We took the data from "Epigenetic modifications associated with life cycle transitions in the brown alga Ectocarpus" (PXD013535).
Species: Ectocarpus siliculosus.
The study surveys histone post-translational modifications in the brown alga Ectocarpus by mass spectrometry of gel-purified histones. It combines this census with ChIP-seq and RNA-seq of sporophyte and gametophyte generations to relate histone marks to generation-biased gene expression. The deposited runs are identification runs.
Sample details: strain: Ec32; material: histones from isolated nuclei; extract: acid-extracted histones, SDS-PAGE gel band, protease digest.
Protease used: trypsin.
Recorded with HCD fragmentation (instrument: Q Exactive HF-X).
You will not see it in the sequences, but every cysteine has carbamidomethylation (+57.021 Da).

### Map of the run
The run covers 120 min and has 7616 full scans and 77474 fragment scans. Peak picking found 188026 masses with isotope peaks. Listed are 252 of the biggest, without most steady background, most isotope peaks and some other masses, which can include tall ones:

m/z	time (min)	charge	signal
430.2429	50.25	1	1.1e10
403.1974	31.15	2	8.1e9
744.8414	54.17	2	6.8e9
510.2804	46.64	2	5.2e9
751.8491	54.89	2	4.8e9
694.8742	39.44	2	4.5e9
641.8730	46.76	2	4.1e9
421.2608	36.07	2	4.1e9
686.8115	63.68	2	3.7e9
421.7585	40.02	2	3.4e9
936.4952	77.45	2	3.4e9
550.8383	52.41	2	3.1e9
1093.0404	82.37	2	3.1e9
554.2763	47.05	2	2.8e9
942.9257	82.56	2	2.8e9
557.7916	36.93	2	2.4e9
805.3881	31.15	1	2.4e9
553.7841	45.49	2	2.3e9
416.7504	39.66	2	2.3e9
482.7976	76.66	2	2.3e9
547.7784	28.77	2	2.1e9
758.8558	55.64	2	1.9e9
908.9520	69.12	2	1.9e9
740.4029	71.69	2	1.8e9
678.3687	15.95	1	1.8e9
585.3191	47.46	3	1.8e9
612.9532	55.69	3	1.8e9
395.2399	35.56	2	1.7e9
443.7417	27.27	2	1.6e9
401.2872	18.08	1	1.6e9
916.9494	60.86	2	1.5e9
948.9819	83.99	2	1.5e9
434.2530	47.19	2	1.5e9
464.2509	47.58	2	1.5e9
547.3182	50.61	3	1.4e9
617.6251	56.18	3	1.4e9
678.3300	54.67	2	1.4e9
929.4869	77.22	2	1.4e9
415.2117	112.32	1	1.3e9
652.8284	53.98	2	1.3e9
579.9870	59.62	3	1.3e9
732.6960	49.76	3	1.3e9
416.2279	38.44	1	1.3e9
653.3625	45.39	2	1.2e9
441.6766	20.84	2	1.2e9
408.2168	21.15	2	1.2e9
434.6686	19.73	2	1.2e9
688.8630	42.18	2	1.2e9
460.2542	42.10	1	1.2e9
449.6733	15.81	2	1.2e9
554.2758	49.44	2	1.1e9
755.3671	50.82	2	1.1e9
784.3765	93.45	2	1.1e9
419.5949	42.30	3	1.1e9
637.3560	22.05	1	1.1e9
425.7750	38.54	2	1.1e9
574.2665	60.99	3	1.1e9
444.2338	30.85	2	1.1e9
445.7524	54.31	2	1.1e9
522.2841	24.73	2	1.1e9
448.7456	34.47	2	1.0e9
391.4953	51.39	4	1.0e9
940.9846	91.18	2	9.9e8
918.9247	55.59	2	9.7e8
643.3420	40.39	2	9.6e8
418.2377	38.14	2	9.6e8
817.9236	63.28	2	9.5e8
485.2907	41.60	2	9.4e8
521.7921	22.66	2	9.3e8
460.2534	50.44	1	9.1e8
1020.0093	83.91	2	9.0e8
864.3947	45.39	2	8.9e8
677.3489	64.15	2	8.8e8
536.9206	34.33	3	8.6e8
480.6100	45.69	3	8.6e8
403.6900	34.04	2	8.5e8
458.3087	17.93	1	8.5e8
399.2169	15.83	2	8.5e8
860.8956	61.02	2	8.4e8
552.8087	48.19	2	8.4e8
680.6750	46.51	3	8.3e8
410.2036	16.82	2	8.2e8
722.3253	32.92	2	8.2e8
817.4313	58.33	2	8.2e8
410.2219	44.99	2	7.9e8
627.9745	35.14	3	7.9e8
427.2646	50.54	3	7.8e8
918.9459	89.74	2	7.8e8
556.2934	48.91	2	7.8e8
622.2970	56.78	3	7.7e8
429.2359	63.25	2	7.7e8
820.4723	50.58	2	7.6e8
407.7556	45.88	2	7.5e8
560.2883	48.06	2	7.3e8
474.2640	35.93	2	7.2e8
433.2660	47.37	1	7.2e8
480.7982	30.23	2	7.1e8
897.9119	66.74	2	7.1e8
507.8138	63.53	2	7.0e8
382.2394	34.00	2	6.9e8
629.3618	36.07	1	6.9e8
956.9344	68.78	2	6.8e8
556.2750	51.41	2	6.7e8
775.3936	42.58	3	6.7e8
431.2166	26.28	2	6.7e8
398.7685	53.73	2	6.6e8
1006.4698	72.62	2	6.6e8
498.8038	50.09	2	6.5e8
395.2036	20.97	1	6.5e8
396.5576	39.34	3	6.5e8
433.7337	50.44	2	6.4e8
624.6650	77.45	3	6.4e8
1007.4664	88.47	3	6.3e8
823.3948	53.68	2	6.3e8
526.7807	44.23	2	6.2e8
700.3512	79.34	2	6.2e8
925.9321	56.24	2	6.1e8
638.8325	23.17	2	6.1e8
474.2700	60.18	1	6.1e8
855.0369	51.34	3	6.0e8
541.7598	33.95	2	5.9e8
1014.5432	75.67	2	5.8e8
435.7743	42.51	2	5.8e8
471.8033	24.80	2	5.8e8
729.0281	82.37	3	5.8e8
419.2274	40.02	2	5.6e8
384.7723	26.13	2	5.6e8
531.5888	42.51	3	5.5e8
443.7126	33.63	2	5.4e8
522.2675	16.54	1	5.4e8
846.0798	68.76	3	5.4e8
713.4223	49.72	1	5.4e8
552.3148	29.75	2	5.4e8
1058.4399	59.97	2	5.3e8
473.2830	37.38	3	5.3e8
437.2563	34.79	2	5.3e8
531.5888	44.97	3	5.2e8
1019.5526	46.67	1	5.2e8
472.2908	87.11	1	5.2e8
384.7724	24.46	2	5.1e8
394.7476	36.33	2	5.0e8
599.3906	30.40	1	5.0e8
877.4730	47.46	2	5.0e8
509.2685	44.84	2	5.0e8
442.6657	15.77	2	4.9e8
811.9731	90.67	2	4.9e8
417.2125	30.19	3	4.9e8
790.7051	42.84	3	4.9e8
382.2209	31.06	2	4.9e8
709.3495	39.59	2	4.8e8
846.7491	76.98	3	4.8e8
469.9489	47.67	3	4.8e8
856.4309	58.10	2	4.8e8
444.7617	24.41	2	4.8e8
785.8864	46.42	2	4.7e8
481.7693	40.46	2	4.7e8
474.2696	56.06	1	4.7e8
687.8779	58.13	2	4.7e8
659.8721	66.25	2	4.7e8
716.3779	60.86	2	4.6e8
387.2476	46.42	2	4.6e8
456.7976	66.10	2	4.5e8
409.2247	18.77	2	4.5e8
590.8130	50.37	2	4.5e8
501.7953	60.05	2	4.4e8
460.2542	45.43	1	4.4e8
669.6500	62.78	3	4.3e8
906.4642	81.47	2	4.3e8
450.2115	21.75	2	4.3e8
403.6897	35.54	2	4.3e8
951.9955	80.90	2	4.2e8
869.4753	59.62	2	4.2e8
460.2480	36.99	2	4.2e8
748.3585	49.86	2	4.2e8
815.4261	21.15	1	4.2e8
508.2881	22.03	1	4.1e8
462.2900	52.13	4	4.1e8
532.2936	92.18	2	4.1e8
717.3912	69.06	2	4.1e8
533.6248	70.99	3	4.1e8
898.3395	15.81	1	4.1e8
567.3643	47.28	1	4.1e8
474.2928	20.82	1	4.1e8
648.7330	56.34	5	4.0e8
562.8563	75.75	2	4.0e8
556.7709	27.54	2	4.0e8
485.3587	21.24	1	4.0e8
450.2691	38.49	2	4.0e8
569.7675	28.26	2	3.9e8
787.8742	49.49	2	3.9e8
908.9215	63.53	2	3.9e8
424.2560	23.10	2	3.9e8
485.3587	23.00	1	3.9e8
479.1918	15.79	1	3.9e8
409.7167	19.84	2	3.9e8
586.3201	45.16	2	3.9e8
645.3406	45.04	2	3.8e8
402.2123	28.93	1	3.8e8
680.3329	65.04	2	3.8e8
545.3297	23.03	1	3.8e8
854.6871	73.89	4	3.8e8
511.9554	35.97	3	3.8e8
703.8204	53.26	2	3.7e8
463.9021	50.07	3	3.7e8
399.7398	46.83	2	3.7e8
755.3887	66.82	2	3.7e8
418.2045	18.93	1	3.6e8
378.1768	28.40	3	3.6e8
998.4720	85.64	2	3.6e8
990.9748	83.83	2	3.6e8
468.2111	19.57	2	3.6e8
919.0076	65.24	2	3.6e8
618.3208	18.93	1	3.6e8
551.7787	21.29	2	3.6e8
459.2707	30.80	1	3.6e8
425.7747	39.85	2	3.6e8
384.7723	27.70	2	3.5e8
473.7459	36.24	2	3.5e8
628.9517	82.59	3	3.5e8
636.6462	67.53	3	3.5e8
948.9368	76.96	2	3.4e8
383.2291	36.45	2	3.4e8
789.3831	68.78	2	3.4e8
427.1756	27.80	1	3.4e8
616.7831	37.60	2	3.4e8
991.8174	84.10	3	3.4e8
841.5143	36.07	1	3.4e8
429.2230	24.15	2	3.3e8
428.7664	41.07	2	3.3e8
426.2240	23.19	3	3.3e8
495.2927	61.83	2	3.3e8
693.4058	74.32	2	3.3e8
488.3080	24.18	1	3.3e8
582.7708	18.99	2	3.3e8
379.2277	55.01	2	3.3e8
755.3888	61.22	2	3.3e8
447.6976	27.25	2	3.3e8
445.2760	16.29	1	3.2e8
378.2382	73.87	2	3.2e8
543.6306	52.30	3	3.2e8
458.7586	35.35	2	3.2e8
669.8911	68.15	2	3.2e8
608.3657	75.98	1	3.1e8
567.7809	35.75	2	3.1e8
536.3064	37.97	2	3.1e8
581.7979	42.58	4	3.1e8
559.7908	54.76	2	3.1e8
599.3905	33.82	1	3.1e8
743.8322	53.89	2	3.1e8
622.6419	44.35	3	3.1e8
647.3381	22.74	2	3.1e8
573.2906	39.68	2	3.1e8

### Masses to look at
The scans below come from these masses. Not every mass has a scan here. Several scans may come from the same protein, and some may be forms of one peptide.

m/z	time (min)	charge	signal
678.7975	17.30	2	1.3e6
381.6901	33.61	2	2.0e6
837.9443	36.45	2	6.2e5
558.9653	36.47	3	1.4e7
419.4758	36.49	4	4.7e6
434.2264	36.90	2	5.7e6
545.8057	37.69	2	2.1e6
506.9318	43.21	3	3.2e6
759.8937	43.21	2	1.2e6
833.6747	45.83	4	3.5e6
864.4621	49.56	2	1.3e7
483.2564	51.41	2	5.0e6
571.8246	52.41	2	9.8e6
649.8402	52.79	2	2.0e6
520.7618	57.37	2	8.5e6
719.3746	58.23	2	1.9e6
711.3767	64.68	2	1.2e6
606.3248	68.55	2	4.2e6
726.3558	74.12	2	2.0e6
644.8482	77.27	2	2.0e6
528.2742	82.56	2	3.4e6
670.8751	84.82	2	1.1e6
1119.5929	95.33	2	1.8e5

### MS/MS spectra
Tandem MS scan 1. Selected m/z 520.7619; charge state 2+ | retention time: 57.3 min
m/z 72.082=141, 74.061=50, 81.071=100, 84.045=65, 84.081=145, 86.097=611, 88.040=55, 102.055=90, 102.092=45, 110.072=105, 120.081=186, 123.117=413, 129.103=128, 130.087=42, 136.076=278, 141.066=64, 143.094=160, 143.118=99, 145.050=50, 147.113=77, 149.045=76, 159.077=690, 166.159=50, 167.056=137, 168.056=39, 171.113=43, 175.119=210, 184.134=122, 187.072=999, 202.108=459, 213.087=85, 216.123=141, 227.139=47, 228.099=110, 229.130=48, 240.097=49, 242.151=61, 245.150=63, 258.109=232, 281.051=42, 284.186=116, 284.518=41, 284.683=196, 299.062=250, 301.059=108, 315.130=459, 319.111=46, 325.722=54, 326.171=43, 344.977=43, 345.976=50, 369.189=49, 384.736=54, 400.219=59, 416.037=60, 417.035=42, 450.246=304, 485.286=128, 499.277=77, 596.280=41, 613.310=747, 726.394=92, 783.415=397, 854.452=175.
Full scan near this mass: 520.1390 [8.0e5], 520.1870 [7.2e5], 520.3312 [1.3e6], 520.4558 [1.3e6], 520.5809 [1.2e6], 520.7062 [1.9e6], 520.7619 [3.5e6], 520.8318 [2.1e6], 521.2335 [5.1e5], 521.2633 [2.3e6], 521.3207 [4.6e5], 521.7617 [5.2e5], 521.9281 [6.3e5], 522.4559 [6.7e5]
Proposed peptide: DAAGIYGFAR [99%]
From: Uncharacterized protein (Esi_0005_0249, D8LNW4)
Fragment assignments:
* 175.119 = y1
* 450.246 = y4
* 613.310 = y5
* 726.394 = y6
* 783.415 = y7
* 854.452 = y8
* 187.072 = b2
* 258.109 = b3
* 315.130 = b4
* 229.130 = y2-17
* 596.280 = y5-17
* 240.097 = b3-18
* 88.040 = a1
* 159.077 = a2
* 143.118 = int GI-28
* 171.113 = int GI
* 242.151 = int AGI
* 86.097 = immonium L/I
* 120.081 = immonium F
* 136.076 = immonium Y

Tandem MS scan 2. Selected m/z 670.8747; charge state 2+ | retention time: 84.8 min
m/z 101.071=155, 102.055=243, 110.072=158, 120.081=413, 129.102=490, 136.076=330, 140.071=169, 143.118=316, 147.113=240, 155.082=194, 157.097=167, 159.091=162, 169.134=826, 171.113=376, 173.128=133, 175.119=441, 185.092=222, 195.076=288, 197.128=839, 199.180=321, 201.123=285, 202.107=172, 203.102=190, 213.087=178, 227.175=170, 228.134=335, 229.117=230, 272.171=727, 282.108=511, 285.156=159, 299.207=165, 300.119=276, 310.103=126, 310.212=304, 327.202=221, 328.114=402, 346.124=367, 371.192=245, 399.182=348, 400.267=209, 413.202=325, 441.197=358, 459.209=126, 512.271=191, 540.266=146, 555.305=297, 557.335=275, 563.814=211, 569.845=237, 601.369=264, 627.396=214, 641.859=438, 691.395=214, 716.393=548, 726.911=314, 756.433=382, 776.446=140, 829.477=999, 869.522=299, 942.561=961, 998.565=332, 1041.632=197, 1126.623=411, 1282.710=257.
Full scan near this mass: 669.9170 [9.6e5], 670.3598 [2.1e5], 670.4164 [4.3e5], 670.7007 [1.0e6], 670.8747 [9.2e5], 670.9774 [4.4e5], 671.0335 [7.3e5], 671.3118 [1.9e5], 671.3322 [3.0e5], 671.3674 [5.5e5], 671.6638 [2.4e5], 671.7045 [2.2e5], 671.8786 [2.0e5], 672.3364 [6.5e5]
Proposed peptide: DSPVIIDELIAR [99%]
From: Prostaglandin E synthase 2 (Esi_0022_0155, D8LIK1)
Fragment assignments:
* 175.119 = y1
* 601.369 = y5
* 716.393 = y6
* 829.477 = y7
* 942.561 = y8
* 1041.632 = y9
* 569.845 = y10^2+
* 300.119 = b3
* 512.271 = b5
* 282.108 = b3-18
* 310.212 = int PVI
* 102.055 = immonium E
Probably mixed in: ETDLVAVGVQEIENLKPR [z=3] - y2 272.171, b3 346.124, y3 400.267, b4 459.209, y5 627.396, y6 756.433, y7 869.522, y8 998.565, y9 1126.623, y11 1282.710

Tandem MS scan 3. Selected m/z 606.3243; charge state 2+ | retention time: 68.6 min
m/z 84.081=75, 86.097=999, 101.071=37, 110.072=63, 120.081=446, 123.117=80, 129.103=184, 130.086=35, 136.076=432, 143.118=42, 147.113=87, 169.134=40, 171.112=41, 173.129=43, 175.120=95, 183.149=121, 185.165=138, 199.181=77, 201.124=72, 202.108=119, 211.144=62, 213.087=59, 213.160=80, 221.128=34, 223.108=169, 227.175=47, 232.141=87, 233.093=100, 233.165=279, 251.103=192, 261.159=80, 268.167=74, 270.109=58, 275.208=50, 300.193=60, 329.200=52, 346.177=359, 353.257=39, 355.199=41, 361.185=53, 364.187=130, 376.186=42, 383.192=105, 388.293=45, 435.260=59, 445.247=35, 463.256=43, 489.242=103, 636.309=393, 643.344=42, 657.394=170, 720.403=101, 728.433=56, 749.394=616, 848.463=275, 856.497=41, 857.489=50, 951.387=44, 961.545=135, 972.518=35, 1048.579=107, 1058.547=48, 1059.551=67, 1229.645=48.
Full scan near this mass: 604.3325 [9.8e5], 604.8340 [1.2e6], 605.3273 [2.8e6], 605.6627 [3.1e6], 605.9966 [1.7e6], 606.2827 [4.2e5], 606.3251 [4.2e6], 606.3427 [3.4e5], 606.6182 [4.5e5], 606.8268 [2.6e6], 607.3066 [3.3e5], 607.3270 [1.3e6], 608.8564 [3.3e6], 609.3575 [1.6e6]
Proposed peptide: YSLVLFQEGR [99%]
From: TPR domain-containing protein (Esi_0208_0050, D7FQV0)
Fragment assignments:
* 175.120 = y1
* 232.141 = y2
* 361.185 = y3
* 489.242 = y4
* 636.309 = y5
* 749.394 = y6
* 848.463 = y7
* 961.545 = y8
* 1048.579 = y9
* 251.103 = b2
* 364.187 = b3
* 463.256 = b4
* 233.093 = b2-18
* 346.177 = b3-18
* 445.247 = b4-18
* 223.108 = a2
* 435.260 = a4
* 173.129 = int SL-28
* 185.165 = int LV-28
* 201.124 = int SL
* 213.160 = int LV
* 300.193 = int SLV
* 86.097 = immonium L/I
* 101.071 = immonium Q
* 120.081 = immonium F
* 136.076 = immonium Y
Probably mixed in: IFDPLGLSDGAAPGDIKK [z=3] - y1 147.113, b2 261.159, y2 275.208, b3 376.186, y3 388.293, b6 643.344, y6 657.394, y7 728.433, y11 1058.547

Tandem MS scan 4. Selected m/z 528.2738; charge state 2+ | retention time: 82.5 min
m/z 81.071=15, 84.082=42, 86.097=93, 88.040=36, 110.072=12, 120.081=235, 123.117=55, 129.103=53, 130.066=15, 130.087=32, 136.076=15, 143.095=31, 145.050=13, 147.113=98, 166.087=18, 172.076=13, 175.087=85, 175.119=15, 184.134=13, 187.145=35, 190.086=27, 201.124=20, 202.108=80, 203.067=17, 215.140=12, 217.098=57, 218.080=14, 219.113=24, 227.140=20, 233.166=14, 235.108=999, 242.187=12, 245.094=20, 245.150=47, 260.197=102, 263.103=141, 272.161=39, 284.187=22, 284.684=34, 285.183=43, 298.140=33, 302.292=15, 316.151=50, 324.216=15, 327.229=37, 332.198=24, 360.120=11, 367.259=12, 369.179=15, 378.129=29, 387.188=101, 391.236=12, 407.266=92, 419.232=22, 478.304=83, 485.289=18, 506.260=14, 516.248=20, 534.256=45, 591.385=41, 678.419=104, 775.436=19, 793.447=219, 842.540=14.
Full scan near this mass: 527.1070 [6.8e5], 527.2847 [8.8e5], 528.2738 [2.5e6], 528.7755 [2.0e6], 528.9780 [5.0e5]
Proposed peptide: DFDSLAFLK [99%]
From: TPR domain-containing protein (Esi_0208_0050, D7FQV0)
Fragment assignments:
* 147.113 = y1
* 260.197 = y2
* 407.266 = y3
* 478.304 = y4
* 591.385 = y5
* 678.419 = y6
* 793.447 = y7
* 263.103 = b2
* 378.129 = b3
* 129.103 = y1-18
* 130.087 = y1-17
* 242.187 = y2-18
* 775.436 = y7-18
* 245.094 = b2-18
* 360.120 = b3-18
* 88.040 = a1
* 235.108 = a2
* 201.124 = int SL
* 203.067 = int DS
* 219.113 = int AF
* 272.161 = int SLA
* 298.140 = int DSL-18
* 316.151 = int DSL
* 332.198 = int LAF
* 387.188 = int DSLA
* 419.232 = int SLAF
* 84.082 = immonium K-17
* 86.097 = immonium L/I
* 120.081 = immonium F

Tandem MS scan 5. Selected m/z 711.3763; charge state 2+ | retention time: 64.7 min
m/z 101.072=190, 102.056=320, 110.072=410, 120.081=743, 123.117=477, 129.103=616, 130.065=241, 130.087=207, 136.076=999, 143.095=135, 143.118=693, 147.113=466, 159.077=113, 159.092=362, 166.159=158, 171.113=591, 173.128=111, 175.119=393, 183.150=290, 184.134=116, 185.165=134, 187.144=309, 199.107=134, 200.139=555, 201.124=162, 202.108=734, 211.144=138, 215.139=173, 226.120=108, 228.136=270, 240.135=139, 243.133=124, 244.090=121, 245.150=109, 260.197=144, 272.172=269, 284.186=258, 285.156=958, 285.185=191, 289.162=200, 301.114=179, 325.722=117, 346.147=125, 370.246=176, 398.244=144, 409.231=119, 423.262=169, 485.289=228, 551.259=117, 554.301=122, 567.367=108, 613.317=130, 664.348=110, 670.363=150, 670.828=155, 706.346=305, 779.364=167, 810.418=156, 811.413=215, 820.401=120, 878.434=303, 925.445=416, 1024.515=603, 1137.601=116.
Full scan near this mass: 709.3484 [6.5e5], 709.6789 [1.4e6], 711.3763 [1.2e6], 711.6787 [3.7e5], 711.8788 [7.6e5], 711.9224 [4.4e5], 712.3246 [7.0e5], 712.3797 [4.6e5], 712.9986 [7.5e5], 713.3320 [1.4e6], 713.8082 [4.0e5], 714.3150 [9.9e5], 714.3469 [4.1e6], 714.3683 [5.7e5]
Proposed peptide: GINIVDQQMYLK [99%]
From: TPR domain-containing protein (Esi_0208_0050, D7FQV0)
Fragment assignments:
* 147.113 = y1
* 260.197 = y2
* 423.262 = y3
* 554.301 = y4
* 810.418 = y6
* 925.445 = y7
* 1024.515 = y8
* 1137.601 = y9
* 171.113 = b2
* 285.156 = b3
* 398.244 = b4
* 129.103 = y1-18
* 130.087 = y1-17
* 143.118 = a2
* 370.246 = a4
* 101.072 = immonium Q
* 136.076 = immonium Y

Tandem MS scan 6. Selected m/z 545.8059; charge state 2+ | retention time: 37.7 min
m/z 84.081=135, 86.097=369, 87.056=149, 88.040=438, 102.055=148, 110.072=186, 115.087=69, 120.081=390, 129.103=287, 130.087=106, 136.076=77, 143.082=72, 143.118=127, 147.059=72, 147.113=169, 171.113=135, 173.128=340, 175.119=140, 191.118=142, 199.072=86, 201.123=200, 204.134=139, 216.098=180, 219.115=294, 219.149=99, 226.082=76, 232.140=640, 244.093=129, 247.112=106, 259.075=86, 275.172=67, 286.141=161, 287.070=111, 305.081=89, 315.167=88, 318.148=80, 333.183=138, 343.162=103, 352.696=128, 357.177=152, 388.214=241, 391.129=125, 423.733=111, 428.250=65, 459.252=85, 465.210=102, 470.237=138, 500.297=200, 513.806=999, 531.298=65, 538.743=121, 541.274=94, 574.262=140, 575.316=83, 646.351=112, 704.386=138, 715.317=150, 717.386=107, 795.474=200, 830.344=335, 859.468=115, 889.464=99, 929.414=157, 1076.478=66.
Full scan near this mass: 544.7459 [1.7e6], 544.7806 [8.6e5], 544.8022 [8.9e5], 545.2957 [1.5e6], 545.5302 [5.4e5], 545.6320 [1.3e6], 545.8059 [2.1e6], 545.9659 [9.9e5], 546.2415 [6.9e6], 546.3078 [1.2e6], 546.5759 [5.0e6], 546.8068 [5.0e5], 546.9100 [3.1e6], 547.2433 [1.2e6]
Proposed peptide: KLAMSVSAAGR [50%]
From: FHA domain-containing protein (Esi_0077_0114, D8LSY7), if the peptide is right
Fragment assignments:
* 175.119 = y1
* 232.140 = y2
* 531.298 = b5
* 717.386 = b7
* 859.468 = b9
* 315.167 = y7-18^2+
* 84.081 = immonium K-17
* 86.097 = immonium L/I

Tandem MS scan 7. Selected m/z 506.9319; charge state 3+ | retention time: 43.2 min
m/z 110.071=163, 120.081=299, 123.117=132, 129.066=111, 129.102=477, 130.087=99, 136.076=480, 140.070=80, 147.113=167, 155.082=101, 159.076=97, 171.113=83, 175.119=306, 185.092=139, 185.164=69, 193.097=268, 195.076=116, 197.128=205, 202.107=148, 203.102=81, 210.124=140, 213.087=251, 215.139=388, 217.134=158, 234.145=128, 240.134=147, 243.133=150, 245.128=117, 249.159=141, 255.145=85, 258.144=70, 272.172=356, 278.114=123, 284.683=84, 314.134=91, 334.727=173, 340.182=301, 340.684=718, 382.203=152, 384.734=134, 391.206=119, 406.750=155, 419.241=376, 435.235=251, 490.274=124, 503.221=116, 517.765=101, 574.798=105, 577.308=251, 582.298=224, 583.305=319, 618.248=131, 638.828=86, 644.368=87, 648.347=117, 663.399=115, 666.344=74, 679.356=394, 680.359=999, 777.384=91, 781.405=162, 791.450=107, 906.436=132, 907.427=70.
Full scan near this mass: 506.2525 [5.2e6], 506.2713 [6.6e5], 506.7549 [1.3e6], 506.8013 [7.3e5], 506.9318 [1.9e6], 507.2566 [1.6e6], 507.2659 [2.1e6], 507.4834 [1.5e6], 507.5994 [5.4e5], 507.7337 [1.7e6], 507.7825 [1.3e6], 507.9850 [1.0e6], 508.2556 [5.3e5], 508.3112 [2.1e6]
Proposed peptide: EIIEKEEASAPFR [98%]
From: Uncharacterized protein (Esi_0005_0249, D8LNW4)
Fragment assignments:
* 175.119 = y1
* 419.241 = y3
* 210.124 = y3^2+
* 490.274 = y4
* 577.308 = y5
* 648.347 = y6
* 777.384 = y7
* 906.436 = y8
* 517.765 = y9^2+
* 582.298 = y10^2+
* 638.828 = y11^2+
* 243.133 = b2
* 215.139 = a2
* 120.081 = immonium F

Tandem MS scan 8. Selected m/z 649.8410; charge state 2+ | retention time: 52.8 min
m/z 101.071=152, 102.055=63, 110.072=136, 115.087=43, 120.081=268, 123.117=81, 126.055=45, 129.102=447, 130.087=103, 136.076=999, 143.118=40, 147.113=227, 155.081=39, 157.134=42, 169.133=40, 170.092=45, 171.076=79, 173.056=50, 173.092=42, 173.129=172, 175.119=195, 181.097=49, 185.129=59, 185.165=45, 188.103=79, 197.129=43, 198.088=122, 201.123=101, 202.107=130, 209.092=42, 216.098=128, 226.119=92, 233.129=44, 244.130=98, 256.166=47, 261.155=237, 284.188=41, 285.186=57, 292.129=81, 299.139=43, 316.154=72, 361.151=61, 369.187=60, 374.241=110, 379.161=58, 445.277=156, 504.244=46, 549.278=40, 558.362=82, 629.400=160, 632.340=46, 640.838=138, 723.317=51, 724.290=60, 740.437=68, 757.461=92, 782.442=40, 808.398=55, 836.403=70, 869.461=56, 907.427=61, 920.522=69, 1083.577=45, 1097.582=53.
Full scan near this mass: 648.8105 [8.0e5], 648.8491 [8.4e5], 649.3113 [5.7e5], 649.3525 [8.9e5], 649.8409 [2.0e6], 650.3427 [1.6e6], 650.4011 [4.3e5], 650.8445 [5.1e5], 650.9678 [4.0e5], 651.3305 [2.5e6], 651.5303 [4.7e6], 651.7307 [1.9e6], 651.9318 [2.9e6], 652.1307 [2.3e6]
Proposed peptide: QSYYQALALNK [99%]
From: Uncharacterized protein (Esi_0005_0249, D8LNW4)
Fragment assignments:
* 147.113 = y1
* 261.155 = y2
* 374.241 = y3
* 445.277 = y4
* 558.362 = y5
* 629.400 = y6
* 757.461 = y7
* 920.522 = y8
* 1083.577 = y9
* 216.098 = b2
* 379.161 = b3
* 129.102 = y1-18
* 130.087 = y1-17
* 244.130 = y2-17
* 740.437 = y7-17
* 198.088 = b2-18
* 361.151 = b3-18
* 723.317 = b6-18
* 724.290 = b6-17
* 836.403 = b7-18
* 907.427 = b8-18
* 101.071 = a1
* 188.103 = a2
* 640.838 = precursor-18^2+
* 157.134 = int AL-28
* 185.129 = int AL
* 256.166 = int ALA
* 292.129 = int YQ
* 136.076 = immonium Y

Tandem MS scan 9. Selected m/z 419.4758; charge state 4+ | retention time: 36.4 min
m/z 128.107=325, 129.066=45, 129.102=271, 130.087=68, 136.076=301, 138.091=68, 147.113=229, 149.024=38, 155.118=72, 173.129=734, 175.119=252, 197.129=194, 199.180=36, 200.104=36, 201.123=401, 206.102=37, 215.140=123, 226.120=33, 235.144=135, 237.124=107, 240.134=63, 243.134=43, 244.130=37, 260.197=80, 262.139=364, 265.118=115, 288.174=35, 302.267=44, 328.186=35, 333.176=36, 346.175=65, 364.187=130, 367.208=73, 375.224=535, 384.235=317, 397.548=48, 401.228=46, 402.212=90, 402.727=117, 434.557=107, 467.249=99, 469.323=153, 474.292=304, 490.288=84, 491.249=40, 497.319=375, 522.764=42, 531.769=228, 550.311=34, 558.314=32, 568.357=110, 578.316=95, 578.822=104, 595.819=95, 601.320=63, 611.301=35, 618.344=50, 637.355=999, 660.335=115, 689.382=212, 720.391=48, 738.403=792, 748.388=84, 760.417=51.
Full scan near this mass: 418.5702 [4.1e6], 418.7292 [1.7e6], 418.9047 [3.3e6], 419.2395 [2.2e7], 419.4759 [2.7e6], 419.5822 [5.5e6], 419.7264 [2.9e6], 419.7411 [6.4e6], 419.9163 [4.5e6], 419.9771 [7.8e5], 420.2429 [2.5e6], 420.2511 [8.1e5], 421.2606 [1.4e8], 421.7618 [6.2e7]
Against scan 7, the neutral mass is about 156.10 Da heavier. The peaks in common include scan 7's b2 and y1. Moved by the same mass, divided by the ion's charge: that scan's y3^2+ to 288.174 (y4^2+ here), y9^2+ to 595.819 (y10^2+ here), y10^2+ to 660.335 (y11^2+ here).
Proposed peptide: EIIEKEEASAPFRR [90%]
From: Uncharacterized protein (Esi_0005_0249, D8LNW4)
Fragment assignments:
* 175.119 = y1
* 288.174 = y4^2+
* 367.208 = y6^2+
* 402.727 = y7^2+
* 467.249 = y8^2+
* 531.769 = y9^2+
* 595.819 = y10^2+
* 397.548 = y10^3+
* 660.335 = y11^2+
* 243.134 = b2
* 558.314 = y4-17
* 522.764 = y9-18^2+
* 215.140 = a2
Probably mixed in: RLNIAAQTELK [z=3] - y1 147.113, y2 260.197, b3 384.235, y4 490.288, b4 497.319, b5 568.357, y5 618.344, y6 689.382, y7 760.417

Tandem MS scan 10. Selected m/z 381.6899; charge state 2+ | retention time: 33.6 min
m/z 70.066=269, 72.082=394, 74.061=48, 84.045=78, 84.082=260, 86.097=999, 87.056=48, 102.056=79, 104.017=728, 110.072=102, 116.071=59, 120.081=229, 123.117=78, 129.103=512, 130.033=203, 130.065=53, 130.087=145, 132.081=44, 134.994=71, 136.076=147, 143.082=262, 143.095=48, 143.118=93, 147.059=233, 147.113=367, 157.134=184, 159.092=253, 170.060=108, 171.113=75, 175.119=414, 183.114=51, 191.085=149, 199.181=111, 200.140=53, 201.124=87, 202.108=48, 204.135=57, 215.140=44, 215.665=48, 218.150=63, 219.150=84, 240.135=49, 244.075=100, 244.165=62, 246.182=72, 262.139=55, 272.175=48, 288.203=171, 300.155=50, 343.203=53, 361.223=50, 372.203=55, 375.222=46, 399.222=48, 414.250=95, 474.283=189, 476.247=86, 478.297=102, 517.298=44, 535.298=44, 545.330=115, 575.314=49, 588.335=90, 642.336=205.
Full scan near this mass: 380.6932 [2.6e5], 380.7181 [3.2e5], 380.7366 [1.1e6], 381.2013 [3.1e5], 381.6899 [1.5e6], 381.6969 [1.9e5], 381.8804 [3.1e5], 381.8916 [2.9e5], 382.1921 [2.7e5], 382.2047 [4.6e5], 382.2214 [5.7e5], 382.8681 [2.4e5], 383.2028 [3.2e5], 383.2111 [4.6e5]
Proposed peptide: unidentified

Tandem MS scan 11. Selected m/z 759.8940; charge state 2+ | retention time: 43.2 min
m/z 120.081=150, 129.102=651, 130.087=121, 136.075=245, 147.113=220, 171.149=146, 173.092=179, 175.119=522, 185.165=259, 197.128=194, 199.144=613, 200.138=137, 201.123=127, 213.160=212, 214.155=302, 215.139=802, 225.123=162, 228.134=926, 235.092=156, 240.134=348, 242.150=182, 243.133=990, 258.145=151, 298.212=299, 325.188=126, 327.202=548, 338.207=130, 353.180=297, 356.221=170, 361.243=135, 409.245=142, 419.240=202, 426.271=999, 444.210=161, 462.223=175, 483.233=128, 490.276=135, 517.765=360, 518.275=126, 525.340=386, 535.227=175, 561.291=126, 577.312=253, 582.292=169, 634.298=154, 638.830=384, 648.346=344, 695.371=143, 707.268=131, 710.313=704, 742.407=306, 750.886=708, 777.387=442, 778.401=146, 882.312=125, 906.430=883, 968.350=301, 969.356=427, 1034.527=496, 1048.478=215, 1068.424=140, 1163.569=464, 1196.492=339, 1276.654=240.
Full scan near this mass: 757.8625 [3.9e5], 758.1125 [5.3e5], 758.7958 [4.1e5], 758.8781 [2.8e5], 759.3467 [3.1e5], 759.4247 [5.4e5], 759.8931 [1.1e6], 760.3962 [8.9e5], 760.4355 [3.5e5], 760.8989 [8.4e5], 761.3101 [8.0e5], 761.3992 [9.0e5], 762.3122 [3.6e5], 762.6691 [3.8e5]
The same neutral mass as scan 7, in a different charge state and at about the same time. The peaks in common include that scan's y4, y5, y6, y7, y8, y9^2+, y10^2+ and y11^2+.
Proposed peptide: EIIEKEEASAPFR [99%]
From: Uncharacterized protein (Esi_0005_0249, D8LNW4)
Fragment assignments:
* 175.119 = y1
* 419.240 = y3
* 490.276 = y4
* 577.312 = y5
* 648.346 = y6
* 777.387 = y7
* 906.430 = y8
* 1034.527 = y9
* 517.765 = y9^2+
* 1163.569 = y10
* 582.292 = y10^2+
* 1276.654 = y11
* 638.830 = y11^2+
* 695.371 = y12^2+
* 243.133 = b2
* 356.221 = b3
* 225.123 = b2-18
* 338.207 = b3-18
* 215.139 = a2
* 750.886 = precursor-18^2+
* 240.134 = int EK-18
* 258.145 = int EK
* 120.081 = immonium F

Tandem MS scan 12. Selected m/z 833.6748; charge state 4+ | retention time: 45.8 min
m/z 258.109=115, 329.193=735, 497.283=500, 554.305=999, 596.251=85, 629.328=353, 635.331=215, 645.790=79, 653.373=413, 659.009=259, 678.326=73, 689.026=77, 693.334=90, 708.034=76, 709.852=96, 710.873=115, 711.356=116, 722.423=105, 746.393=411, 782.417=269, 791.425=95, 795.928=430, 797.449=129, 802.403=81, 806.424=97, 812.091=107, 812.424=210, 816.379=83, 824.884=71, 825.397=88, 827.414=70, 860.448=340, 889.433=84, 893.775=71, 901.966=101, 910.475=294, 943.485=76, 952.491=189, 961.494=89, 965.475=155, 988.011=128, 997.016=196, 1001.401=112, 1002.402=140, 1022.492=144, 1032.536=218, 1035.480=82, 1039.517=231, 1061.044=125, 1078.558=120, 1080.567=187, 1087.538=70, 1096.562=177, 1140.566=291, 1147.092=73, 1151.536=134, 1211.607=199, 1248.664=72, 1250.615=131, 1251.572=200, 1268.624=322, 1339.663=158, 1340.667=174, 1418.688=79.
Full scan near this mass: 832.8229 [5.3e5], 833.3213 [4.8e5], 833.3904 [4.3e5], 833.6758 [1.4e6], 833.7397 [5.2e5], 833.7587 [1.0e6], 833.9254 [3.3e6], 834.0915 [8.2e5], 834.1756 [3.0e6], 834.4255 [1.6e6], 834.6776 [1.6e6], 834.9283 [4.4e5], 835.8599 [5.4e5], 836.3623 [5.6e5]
Proposed peptide: KPAAATKEPPSSPSAAVETTAAGATEQEVGPAPGR [99%]
From: Uncharacterized protein (Esi_0005_0249, D8LNW4)
Fragment assignments:
* 329.193 = y3
* 497.283 = y5
* 554.305 = y6
* 653.373 = y7
* 782.417 = y8
* 910.475 = y9
* 1039.517 = y10
* 1140.566 = y11
* 1211.607 = y12
* 1268.624 = y13
* 1339.663 = y14
* 797.449 = b8
* 710.873 = b15^2+
* 746.393 = b16^2+
* 795.928 = b17^2+
* 860.448 = b18^2+
* 961.494 = b20^2+
* 997.016 = b21^2+
* 1032.536 = b22^2+
* 1061.044 = b23^2+
* 1096.562 = b24^2+
* 1147.092 = b25^2+
* 893.775 = b28^3+
* 1022.492 = y10-17
* 1250.615 = y13-18
* 901.966 = b19-18^2+
* 952.491 = b20-18^2+
* 988.011 = b21-18^2+
* 258.109 = int EQ
* 1340.667 = y14 13C

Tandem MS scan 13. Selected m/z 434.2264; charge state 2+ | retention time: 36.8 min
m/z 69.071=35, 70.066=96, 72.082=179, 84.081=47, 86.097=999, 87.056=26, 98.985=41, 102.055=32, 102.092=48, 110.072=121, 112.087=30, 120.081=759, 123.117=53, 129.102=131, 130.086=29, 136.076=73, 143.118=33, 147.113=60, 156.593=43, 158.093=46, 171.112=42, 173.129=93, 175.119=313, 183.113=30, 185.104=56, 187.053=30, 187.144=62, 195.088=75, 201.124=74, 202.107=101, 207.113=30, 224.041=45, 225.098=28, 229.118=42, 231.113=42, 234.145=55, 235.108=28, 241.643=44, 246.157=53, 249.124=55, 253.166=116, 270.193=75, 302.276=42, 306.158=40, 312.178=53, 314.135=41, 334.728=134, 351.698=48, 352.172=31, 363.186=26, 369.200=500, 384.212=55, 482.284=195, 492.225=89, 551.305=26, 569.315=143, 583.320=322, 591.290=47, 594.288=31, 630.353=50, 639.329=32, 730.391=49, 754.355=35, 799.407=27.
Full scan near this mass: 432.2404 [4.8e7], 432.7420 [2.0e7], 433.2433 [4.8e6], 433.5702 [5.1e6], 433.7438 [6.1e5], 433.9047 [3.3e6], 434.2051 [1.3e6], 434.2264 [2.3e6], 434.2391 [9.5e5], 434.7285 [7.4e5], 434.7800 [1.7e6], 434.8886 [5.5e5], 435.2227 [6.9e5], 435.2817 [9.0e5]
Proposed peptide: IDYLESK [85%]; or IYDLESK [5%]
From: Calponin-homology (CH) domain-containing protein (Esi_0084_0054, D7G7L9)
Fragment assignments for the leading candidate:
* 147.113 = y1
* 234.145 = y2
* 363.186 = y3
* 639.329 = y5
* 754.355 = y6
* 229.118 = b2
* 129.102 = y1-18
* 130.086 = y1-17
* 201.124 = a2
* 84.081 = immonium K-17
* 86.097 = immonium L/I
* 102.055 = immonium E
* 136.076 = immonium Y

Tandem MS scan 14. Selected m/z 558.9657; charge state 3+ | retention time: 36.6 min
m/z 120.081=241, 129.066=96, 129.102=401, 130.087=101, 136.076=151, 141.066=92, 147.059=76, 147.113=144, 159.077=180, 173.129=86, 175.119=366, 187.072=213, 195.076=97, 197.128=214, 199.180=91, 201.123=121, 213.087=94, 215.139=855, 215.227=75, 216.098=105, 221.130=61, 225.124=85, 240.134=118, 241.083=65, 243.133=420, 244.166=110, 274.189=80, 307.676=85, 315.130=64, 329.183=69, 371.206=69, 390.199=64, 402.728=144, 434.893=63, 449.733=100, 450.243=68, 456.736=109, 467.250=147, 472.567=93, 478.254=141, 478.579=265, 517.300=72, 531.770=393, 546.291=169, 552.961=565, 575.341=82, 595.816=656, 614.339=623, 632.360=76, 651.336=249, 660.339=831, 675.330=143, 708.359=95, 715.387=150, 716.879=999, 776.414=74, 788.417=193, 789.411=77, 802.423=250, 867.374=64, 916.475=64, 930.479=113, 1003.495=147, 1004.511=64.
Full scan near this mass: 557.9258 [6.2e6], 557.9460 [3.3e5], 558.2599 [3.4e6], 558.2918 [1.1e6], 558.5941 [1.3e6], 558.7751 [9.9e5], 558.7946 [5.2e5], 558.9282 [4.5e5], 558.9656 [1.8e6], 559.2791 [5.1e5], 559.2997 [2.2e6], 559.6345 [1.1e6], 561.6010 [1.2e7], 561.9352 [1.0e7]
Same neutral mass as scan 9, at another charge and at about the same time. Recurring here: that scan's b2, y1, y7^2+, y8^2+, y9^2+, y10^2+ and y11^2+.
Proposed peptide: EIIEKEEASAPFRR [99%]
From: Uncharacterized protein (Esi_0005_0249, D8LNW4)
Fragment assignments:
* 175.119 = y1
* 575.341 = y4
* 402.728 = y7^2+
* 467.250 = y8^2+
* 531.770 = y9^2+
* 595.816 = y10^2+
* 660.339 = y11^2+
* 716.879 = y12^2+
* 478.254 = y12^3+
* 243.133 = b2
* 651.336 = y11-18^2+
* 225.124 = b2-18
* 215.139 = a2
* 552.961 = precursor-18^3+
* 141.066 = int AS-18
* 159.077 = int AS
* 120.081 = immonium F

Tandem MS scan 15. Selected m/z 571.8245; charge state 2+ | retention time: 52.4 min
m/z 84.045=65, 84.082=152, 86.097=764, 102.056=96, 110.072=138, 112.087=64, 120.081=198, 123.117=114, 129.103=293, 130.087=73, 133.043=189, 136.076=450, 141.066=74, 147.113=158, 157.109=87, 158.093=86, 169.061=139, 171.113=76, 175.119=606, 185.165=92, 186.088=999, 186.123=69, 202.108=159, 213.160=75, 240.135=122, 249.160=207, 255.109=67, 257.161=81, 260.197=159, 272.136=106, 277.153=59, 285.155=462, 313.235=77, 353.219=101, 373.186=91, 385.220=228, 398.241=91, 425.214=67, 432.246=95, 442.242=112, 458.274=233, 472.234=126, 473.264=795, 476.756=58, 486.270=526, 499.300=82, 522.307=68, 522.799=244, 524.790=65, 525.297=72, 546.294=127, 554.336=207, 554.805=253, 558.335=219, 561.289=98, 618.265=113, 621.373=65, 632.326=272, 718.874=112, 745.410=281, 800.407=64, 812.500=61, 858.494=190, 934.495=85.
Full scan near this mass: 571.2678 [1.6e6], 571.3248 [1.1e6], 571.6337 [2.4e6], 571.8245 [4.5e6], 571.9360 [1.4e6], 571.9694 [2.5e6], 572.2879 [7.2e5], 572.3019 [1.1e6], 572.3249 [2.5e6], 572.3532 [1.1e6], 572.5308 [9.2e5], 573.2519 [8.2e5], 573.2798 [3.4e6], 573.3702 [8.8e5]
Proposed peptide: ANVLIAEGDLK [99%]
From: TPR domain-containing protein (Esi_0208_0050, D7FQV0)
Fragment assignments:
* 147.113 = y1
* 260.197 = y2
* 432.246 = y4
* 561.289 = y5
* 632.326 = y6
* 745.410 = y7
* 858.494 = y8
* 186.088 = b2
* 285.155 = b3
* 398.241 = b4
* 129.103 = y1-18
* 130.087 = y1-17
* 169.061 = b2-17
* 158.093 = a2
* 257.161 = a3
* 84.045 = immonium E-18
* 84.082 = immonium K-17
* 86.097 = immonium L/I
* 102.056 = immonium E

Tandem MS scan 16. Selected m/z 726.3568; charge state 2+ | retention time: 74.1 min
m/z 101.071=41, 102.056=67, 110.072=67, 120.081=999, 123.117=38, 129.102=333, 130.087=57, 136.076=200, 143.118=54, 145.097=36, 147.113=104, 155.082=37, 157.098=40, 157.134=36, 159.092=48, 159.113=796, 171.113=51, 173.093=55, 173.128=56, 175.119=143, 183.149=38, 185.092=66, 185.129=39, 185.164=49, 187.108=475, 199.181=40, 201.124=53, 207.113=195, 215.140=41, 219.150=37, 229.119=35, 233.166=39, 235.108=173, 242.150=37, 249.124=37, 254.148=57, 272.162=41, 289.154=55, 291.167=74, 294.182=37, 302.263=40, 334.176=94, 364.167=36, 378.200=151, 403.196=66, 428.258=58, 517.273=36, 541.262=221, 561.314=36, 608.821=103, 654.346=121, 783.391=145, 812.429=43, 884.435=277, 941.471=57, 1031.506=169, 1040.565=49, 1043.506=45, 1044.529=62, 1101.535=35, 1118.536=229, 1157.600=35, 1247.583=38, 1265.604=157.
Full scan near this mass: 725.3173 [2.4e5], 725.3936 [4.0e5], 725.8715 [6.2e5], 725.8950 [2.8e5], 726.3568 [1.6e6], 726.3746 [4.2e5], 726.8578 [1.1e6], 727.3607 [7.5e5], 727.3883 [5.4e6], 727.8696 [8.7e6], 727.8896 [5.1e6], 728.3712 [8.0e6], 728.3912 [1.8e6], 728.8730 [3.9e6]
Proposed peptide: SVFSFTEIYSGSK [99%]
From: Magnesium-dependent phosphatase 1 (Esi_0047_0015, D7G270)
Fragment assignments:
* 147.113 = y1
* 291.167 = y3
* 378.200 = y4
* 541.262 = y5
* 654.346 = y6
* 783.391 = y7
* 884.435 = y8
* 1031.506 = y9
* 1118.536 = y10
* 1265.604 = y11
* 187.108 = b2
* 334.176 = b3
* 129.102 = y1-18
* 130.087 = y1-17
* 403.196 = b4-18
* 159.113 = a2
* 207.113 = int FS-28
* 235.108 = int FS
* 249.124 = int FT
* 102.056 = immonium E
* 120.081 = immonium F
* 136.076 = immonium Y

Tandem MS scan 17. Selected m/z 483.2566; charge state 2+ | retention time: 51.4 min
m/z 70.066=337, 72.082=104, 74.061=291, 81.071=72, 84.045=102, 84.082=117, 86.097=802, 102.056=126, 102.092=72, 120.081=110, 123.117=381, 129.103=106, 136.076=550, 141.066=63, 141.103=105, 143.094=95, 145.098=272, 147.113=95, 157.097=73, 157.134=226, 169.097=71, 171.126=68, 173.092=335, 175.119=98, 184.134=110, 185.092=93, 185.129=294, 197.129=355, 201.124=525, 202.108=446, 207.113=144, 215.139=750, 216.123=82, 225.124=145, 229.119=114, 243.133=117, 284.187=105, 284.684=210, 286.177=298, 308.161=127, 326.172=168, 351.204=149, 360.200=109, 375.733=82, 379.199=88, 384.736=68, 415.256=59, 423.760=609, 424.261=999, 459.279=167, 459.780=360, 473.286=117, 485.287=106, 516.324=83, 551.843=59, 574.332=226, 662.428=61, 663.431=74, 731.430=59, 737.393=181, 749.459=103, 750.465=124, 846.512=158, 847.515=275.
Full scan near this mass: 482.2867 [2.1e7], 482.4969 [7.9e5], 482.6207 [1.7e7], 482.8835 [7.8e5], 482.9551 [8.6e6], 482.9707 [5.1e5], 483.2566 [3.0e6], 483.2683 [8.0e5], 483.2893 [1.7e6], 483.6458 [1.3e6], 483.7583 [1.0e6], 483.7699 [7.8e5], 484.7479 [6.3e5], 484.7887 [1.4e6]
Proposed peptide: DLYTLANR [99%]
From: TPR domain-containing protein (Esi_0208_0050, D7FQV0)
Fragment assignments:
* 175.119 = y1
* 360.200 = y3
* 473.286 = y4
* 574.332 = y5
* 737.393 = y6
* 229.119 = b2
* 201.124 = a2
* 286.177 = int TLA
* 74.061 = immonium T
* 86.097 = immonium L/I
* 136.076 = immonium Y

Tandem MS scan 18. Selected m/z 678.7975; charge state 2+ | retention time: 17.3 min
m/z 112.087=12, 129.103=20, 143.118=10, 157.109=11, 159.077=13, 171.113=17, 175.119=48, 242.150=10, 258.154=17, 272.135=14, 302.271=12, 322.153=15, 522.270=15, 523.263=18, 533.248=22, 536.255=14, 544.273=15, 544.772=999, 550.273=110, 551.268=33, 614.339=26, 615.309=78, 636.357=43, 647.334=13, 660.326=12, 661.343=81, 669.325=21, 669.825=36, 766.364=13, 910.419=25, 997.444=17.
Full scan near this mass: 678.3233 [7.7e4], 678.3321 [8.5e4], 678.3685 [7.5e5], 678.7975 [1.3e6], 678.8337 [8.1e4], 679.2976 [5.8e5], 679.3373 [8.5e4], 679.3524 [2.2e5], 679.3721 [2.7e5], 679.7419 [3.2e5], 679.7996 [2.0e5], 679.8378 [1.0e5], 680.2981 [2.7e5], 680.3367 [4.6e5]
Proposed peptide: no confident match

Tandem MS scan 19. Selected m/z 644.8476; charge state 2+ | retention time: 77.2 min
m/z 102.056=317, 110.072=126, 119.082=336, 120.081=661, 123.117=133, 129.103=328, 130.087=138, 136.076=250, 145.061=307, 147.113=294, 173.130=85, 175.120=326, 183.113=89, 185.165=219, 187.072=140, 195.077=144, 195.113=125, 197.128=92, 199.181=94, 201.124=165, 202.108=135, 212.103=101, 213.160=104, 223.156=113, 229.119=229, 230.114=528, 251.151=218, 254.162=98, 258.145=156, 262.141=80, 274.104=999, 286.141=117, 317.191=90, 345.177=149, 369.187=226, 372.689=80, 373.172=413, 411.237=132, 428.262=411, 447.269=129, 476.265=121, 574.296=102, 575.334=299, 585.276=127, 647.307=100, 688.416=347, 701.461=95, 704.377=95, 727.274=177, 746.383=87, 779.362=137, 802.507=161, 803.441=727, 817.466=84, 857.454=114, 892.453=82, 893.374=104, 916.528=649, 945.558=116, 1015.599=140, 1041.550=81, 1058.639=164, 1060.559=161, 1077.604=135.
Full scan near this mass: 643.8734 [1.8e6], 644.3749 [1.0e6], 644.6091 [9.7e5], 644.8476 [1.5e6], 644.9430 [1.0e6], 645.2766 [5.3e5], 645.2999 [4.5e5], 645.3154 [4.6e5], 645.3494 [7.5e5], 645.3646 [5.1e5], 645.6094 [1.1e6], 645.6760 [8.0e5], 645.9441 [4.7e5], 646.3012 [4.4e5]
Proposed peptide: SGEVIDLFPGVR [99%]
From: Magnesium-dependent phosphatase 1 (Esi_0047_0015, D7G270)
Fragment assignments:
* 175.120 = y1
* 428.262 = y4
* 575.334 = y5
* 688.416 = y6
* 803.441 = y7
* 916.528 = y8
* 1015.599 = y9
* 145.061 = b2
* 274.104 = b3
* 373.172 = b4
* 411.237 = y4-17
* 345.177 = a4
* 185.165 = int VI-28
* 187.072 = int GE
* 201.124 = int EV-28
* 213.160 = int VI
* 229.119 = int EV
* 286.141 = int GEV
* 102.056 = immonium E
* 120.081 = immonium F

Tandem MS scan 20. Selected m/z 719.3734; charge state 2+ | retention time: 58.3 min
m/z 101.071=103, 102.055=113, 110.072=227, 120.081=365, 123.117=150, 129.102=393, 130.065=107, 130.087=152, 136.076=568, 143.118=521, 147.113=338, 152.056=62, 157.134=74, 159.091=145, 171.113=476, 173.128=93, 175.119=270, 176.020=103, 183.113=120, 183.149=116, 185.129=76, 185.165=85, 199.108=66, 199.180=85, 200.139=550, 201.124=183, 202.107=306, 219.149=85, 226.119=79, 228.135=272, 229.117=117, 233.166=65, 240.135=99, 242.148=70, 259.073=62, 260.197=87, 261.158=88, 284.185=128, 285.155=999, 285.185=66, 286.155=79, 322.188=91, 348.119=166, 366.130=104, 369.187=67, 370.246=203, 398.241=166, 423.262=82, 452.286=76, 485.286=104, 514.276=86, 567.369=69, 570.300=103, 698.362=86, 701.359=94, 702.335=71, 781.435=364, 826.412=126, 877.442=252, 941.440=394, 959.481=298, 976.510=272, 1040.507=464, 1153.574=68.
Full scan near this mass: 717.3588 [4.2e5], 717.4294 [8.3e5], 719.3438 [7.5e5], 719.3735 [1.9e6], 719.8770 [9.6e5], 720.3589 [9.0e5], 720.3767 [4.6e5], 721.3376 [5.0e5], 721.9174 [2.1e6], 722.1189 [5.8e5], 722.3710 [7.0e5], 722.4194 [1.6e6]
Compared with scan 5, this peptide measures about 15.99 Da heavier. The peaks in common include that scan's b2, b3, b4, y1, y2 and y3. Moved by the same mass: that scan's y4 to 570.300, y6 to 826.412, y7 to 941.440, y8 to 1040.507.
Proposed peptide: GINIVDQQM[+15.9949]YLK [99%]
From: TPR domain-containing protein (Esi_0208_0050, D7FQV0)
Fragment assignments:
* 147.113 = y1
* 260.197 = y2
* 423.262 = y3
* 570.300 = y4
* 698.362 = y5
* 826.412 = y6
* 941.440 = y7
* 1040.507 = y8
* 171.113 = b2
* 285.155 = b3
* 398.241 = b4
* 129.102 = y1-18
* 130.087 = y1-17
* 877.442 = y7-64
* 976.510 = y8-64
* 143.118 = a2
* 370.246 = a4
* 101.071 = immonium Q
* 136.076 = immonium Y

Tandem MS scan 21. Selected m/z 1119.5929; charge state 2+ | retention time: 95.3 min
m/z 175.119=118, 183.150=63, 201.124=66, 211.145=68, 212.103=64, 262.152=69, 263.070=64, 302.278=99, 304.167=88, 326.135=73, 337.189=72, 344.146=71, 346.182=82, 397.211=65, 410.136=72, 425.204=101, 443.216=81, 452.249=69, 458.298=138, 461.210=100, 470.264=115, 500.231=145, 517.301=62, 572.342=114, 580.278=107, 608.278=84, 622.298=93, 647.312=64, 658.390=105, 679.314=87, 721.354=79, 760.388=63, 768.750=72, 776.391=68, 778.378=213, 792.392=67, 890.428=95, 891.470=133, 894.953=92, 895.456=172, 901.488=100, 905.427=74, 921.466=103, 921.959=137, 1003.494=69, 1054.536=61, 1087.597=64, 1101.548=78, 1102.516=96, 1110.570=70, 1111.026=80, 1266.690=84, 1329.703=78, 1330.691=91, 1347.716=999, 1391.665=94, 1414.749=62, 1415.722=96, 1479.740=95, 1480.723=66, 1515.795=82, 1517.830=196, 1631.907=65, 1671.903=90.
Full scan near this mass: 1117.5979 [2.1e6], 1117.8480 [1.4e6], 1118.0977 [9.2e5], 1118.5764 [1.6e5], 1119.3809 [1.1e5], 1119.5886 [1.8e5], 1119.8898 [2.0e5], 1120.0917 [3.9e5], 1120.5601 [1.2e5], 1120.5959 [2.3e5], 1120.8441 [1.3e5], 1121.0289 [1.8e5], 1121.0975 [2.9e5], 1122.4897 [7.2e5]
Proposed peptide: VVM[+15.9949]DFLGIPYSVTEVNPLTK [99%]
From: Prostaglandin E synthase 2 (Esi_0022_0155, D8LIK1)
Fragment assignments:
* 458.298 = y4
* 572.342 = y5
* 901.488 = y8
* 1087.597 = y10
* 1347.716 = y12
* 1517.830 = y14
* 346.182 = b3
* 461.210 = b4
* 608.278 = b5
* 721.354 = b6
* 778.378 = b7
* 891.470 = b8
* 1329.703 = y12-18
* 1330.691 = y12-17
* 397.211 = b4-64
* 580.278 = a5
* 1110.570 = precursor-18^2+
* 410.136 = int M[+15.9949]DF

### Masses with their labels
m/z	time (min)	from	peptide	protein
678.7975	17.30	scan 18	unlabelled	-
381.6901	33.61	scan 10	unlabelled	-
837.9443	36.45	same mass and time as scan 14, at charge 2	EIIEKEEASAPFRR	Uncharacterized protein (D8LNW4)
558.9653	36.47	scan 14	EIIEKEEASAPFRR	Uncharacterized protein (D8LNW4)
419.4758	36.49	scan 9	EIIEKEEASAPFRR	Uncharacterized protein (D8LNW4)
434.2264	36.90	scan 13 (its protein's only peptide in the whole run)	IDYLESK	Calponin-homology (CH) domain-containing protein (D7G7L9) (rests on one peptide)
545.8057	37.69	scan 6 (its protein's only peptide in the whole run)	KLAMSVSAAGR (uncertain)	FHA domain-containing protein (D8LSY7), if the peptide is right (rests on one peptide)
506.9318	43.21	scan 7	EIIEKEEASAPFR	Uncharacterized protein (D8LNW4)
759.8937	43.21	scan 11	EIIEKEEASAPFR	Uncharacterized protein (D8LNW4)
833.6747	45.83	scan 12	KPAAATKEPPSSPSAAVETTAAGATEQEVGPAPGR	Uncharacterized protein (D8LNW4)
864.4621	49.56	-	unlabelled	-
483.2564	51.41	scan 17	DLYTLANR	TPR domain-containing protein (D7FQV0)
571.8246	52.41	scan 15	ANVLIAEGDLK	TPR domain-containing protein (D7FQV0)
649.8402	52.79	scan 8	QSYYQALALNK	Uncharacterized protein (D8LNW4)
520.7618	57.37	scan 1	DAAGIYGFAR	Uncharacterized protein (D8LNW4)
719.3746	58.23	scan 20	GINIVDQQM[+15.9949]YLK	TPR domain-containing protein (D7FQV0)
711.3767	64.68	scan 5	GINIVDQQMYLK	TPR domain-containing protein (D7FQV0)
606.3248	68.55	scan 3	YSLVLFQEGR	TPR domain-containing protein (D7FQV0)
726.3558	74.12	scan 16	SVFSFTEIYSGSK	Magnesium-dependent phosphatase 1 (D7G270)
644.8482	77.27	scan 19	SGEVIDLFPGVR	Magnesium-dependent phosphatase 1 (D7G270)
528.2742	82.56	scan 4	DFDSLAFLK	TPR domain-containing protein (D7FQV0)
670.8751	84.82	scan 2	DSPVIIDELIAR	Prostaglandin E synthase 2 (D8LIK1)
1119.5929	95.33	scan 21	VVM[+15.9949]DFLGIPYSVTEVNPLTK	Prostaglandin E synthase 2 (D8LIK1)

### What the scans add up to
- Scans 1, 7, 8, 9, 11, 12 and 14: 5 peptides of Uncharacterized protein (Esi_0005_0249, D8LNW4). These scans cover residues 28-51, 149-183 and 199-209 of its 290 residues.
- Scans 2 and 21: 2 peptides of Prostaglandin E synthase 2 (Esi_0022_0155, D8LIK1). These scans cover residues 51-70 and 94-105 of its 270 residues.
- Scans 3, 4, 5, 15, 17 and 20: 5 peptides of TPR domain-containing protein (Esi_0208_0050, D7FQV0). These scans cover residues 213-223, 279-286, 321-339 and 374-385 of its 438 residues.
- Scans 16 and 19: 2 peptides of Magnesium-dependent phosphatase 1 (Esi_0047_0015, D7G270). These scans cover residues 133-144 and 190-202 of its 262 residues.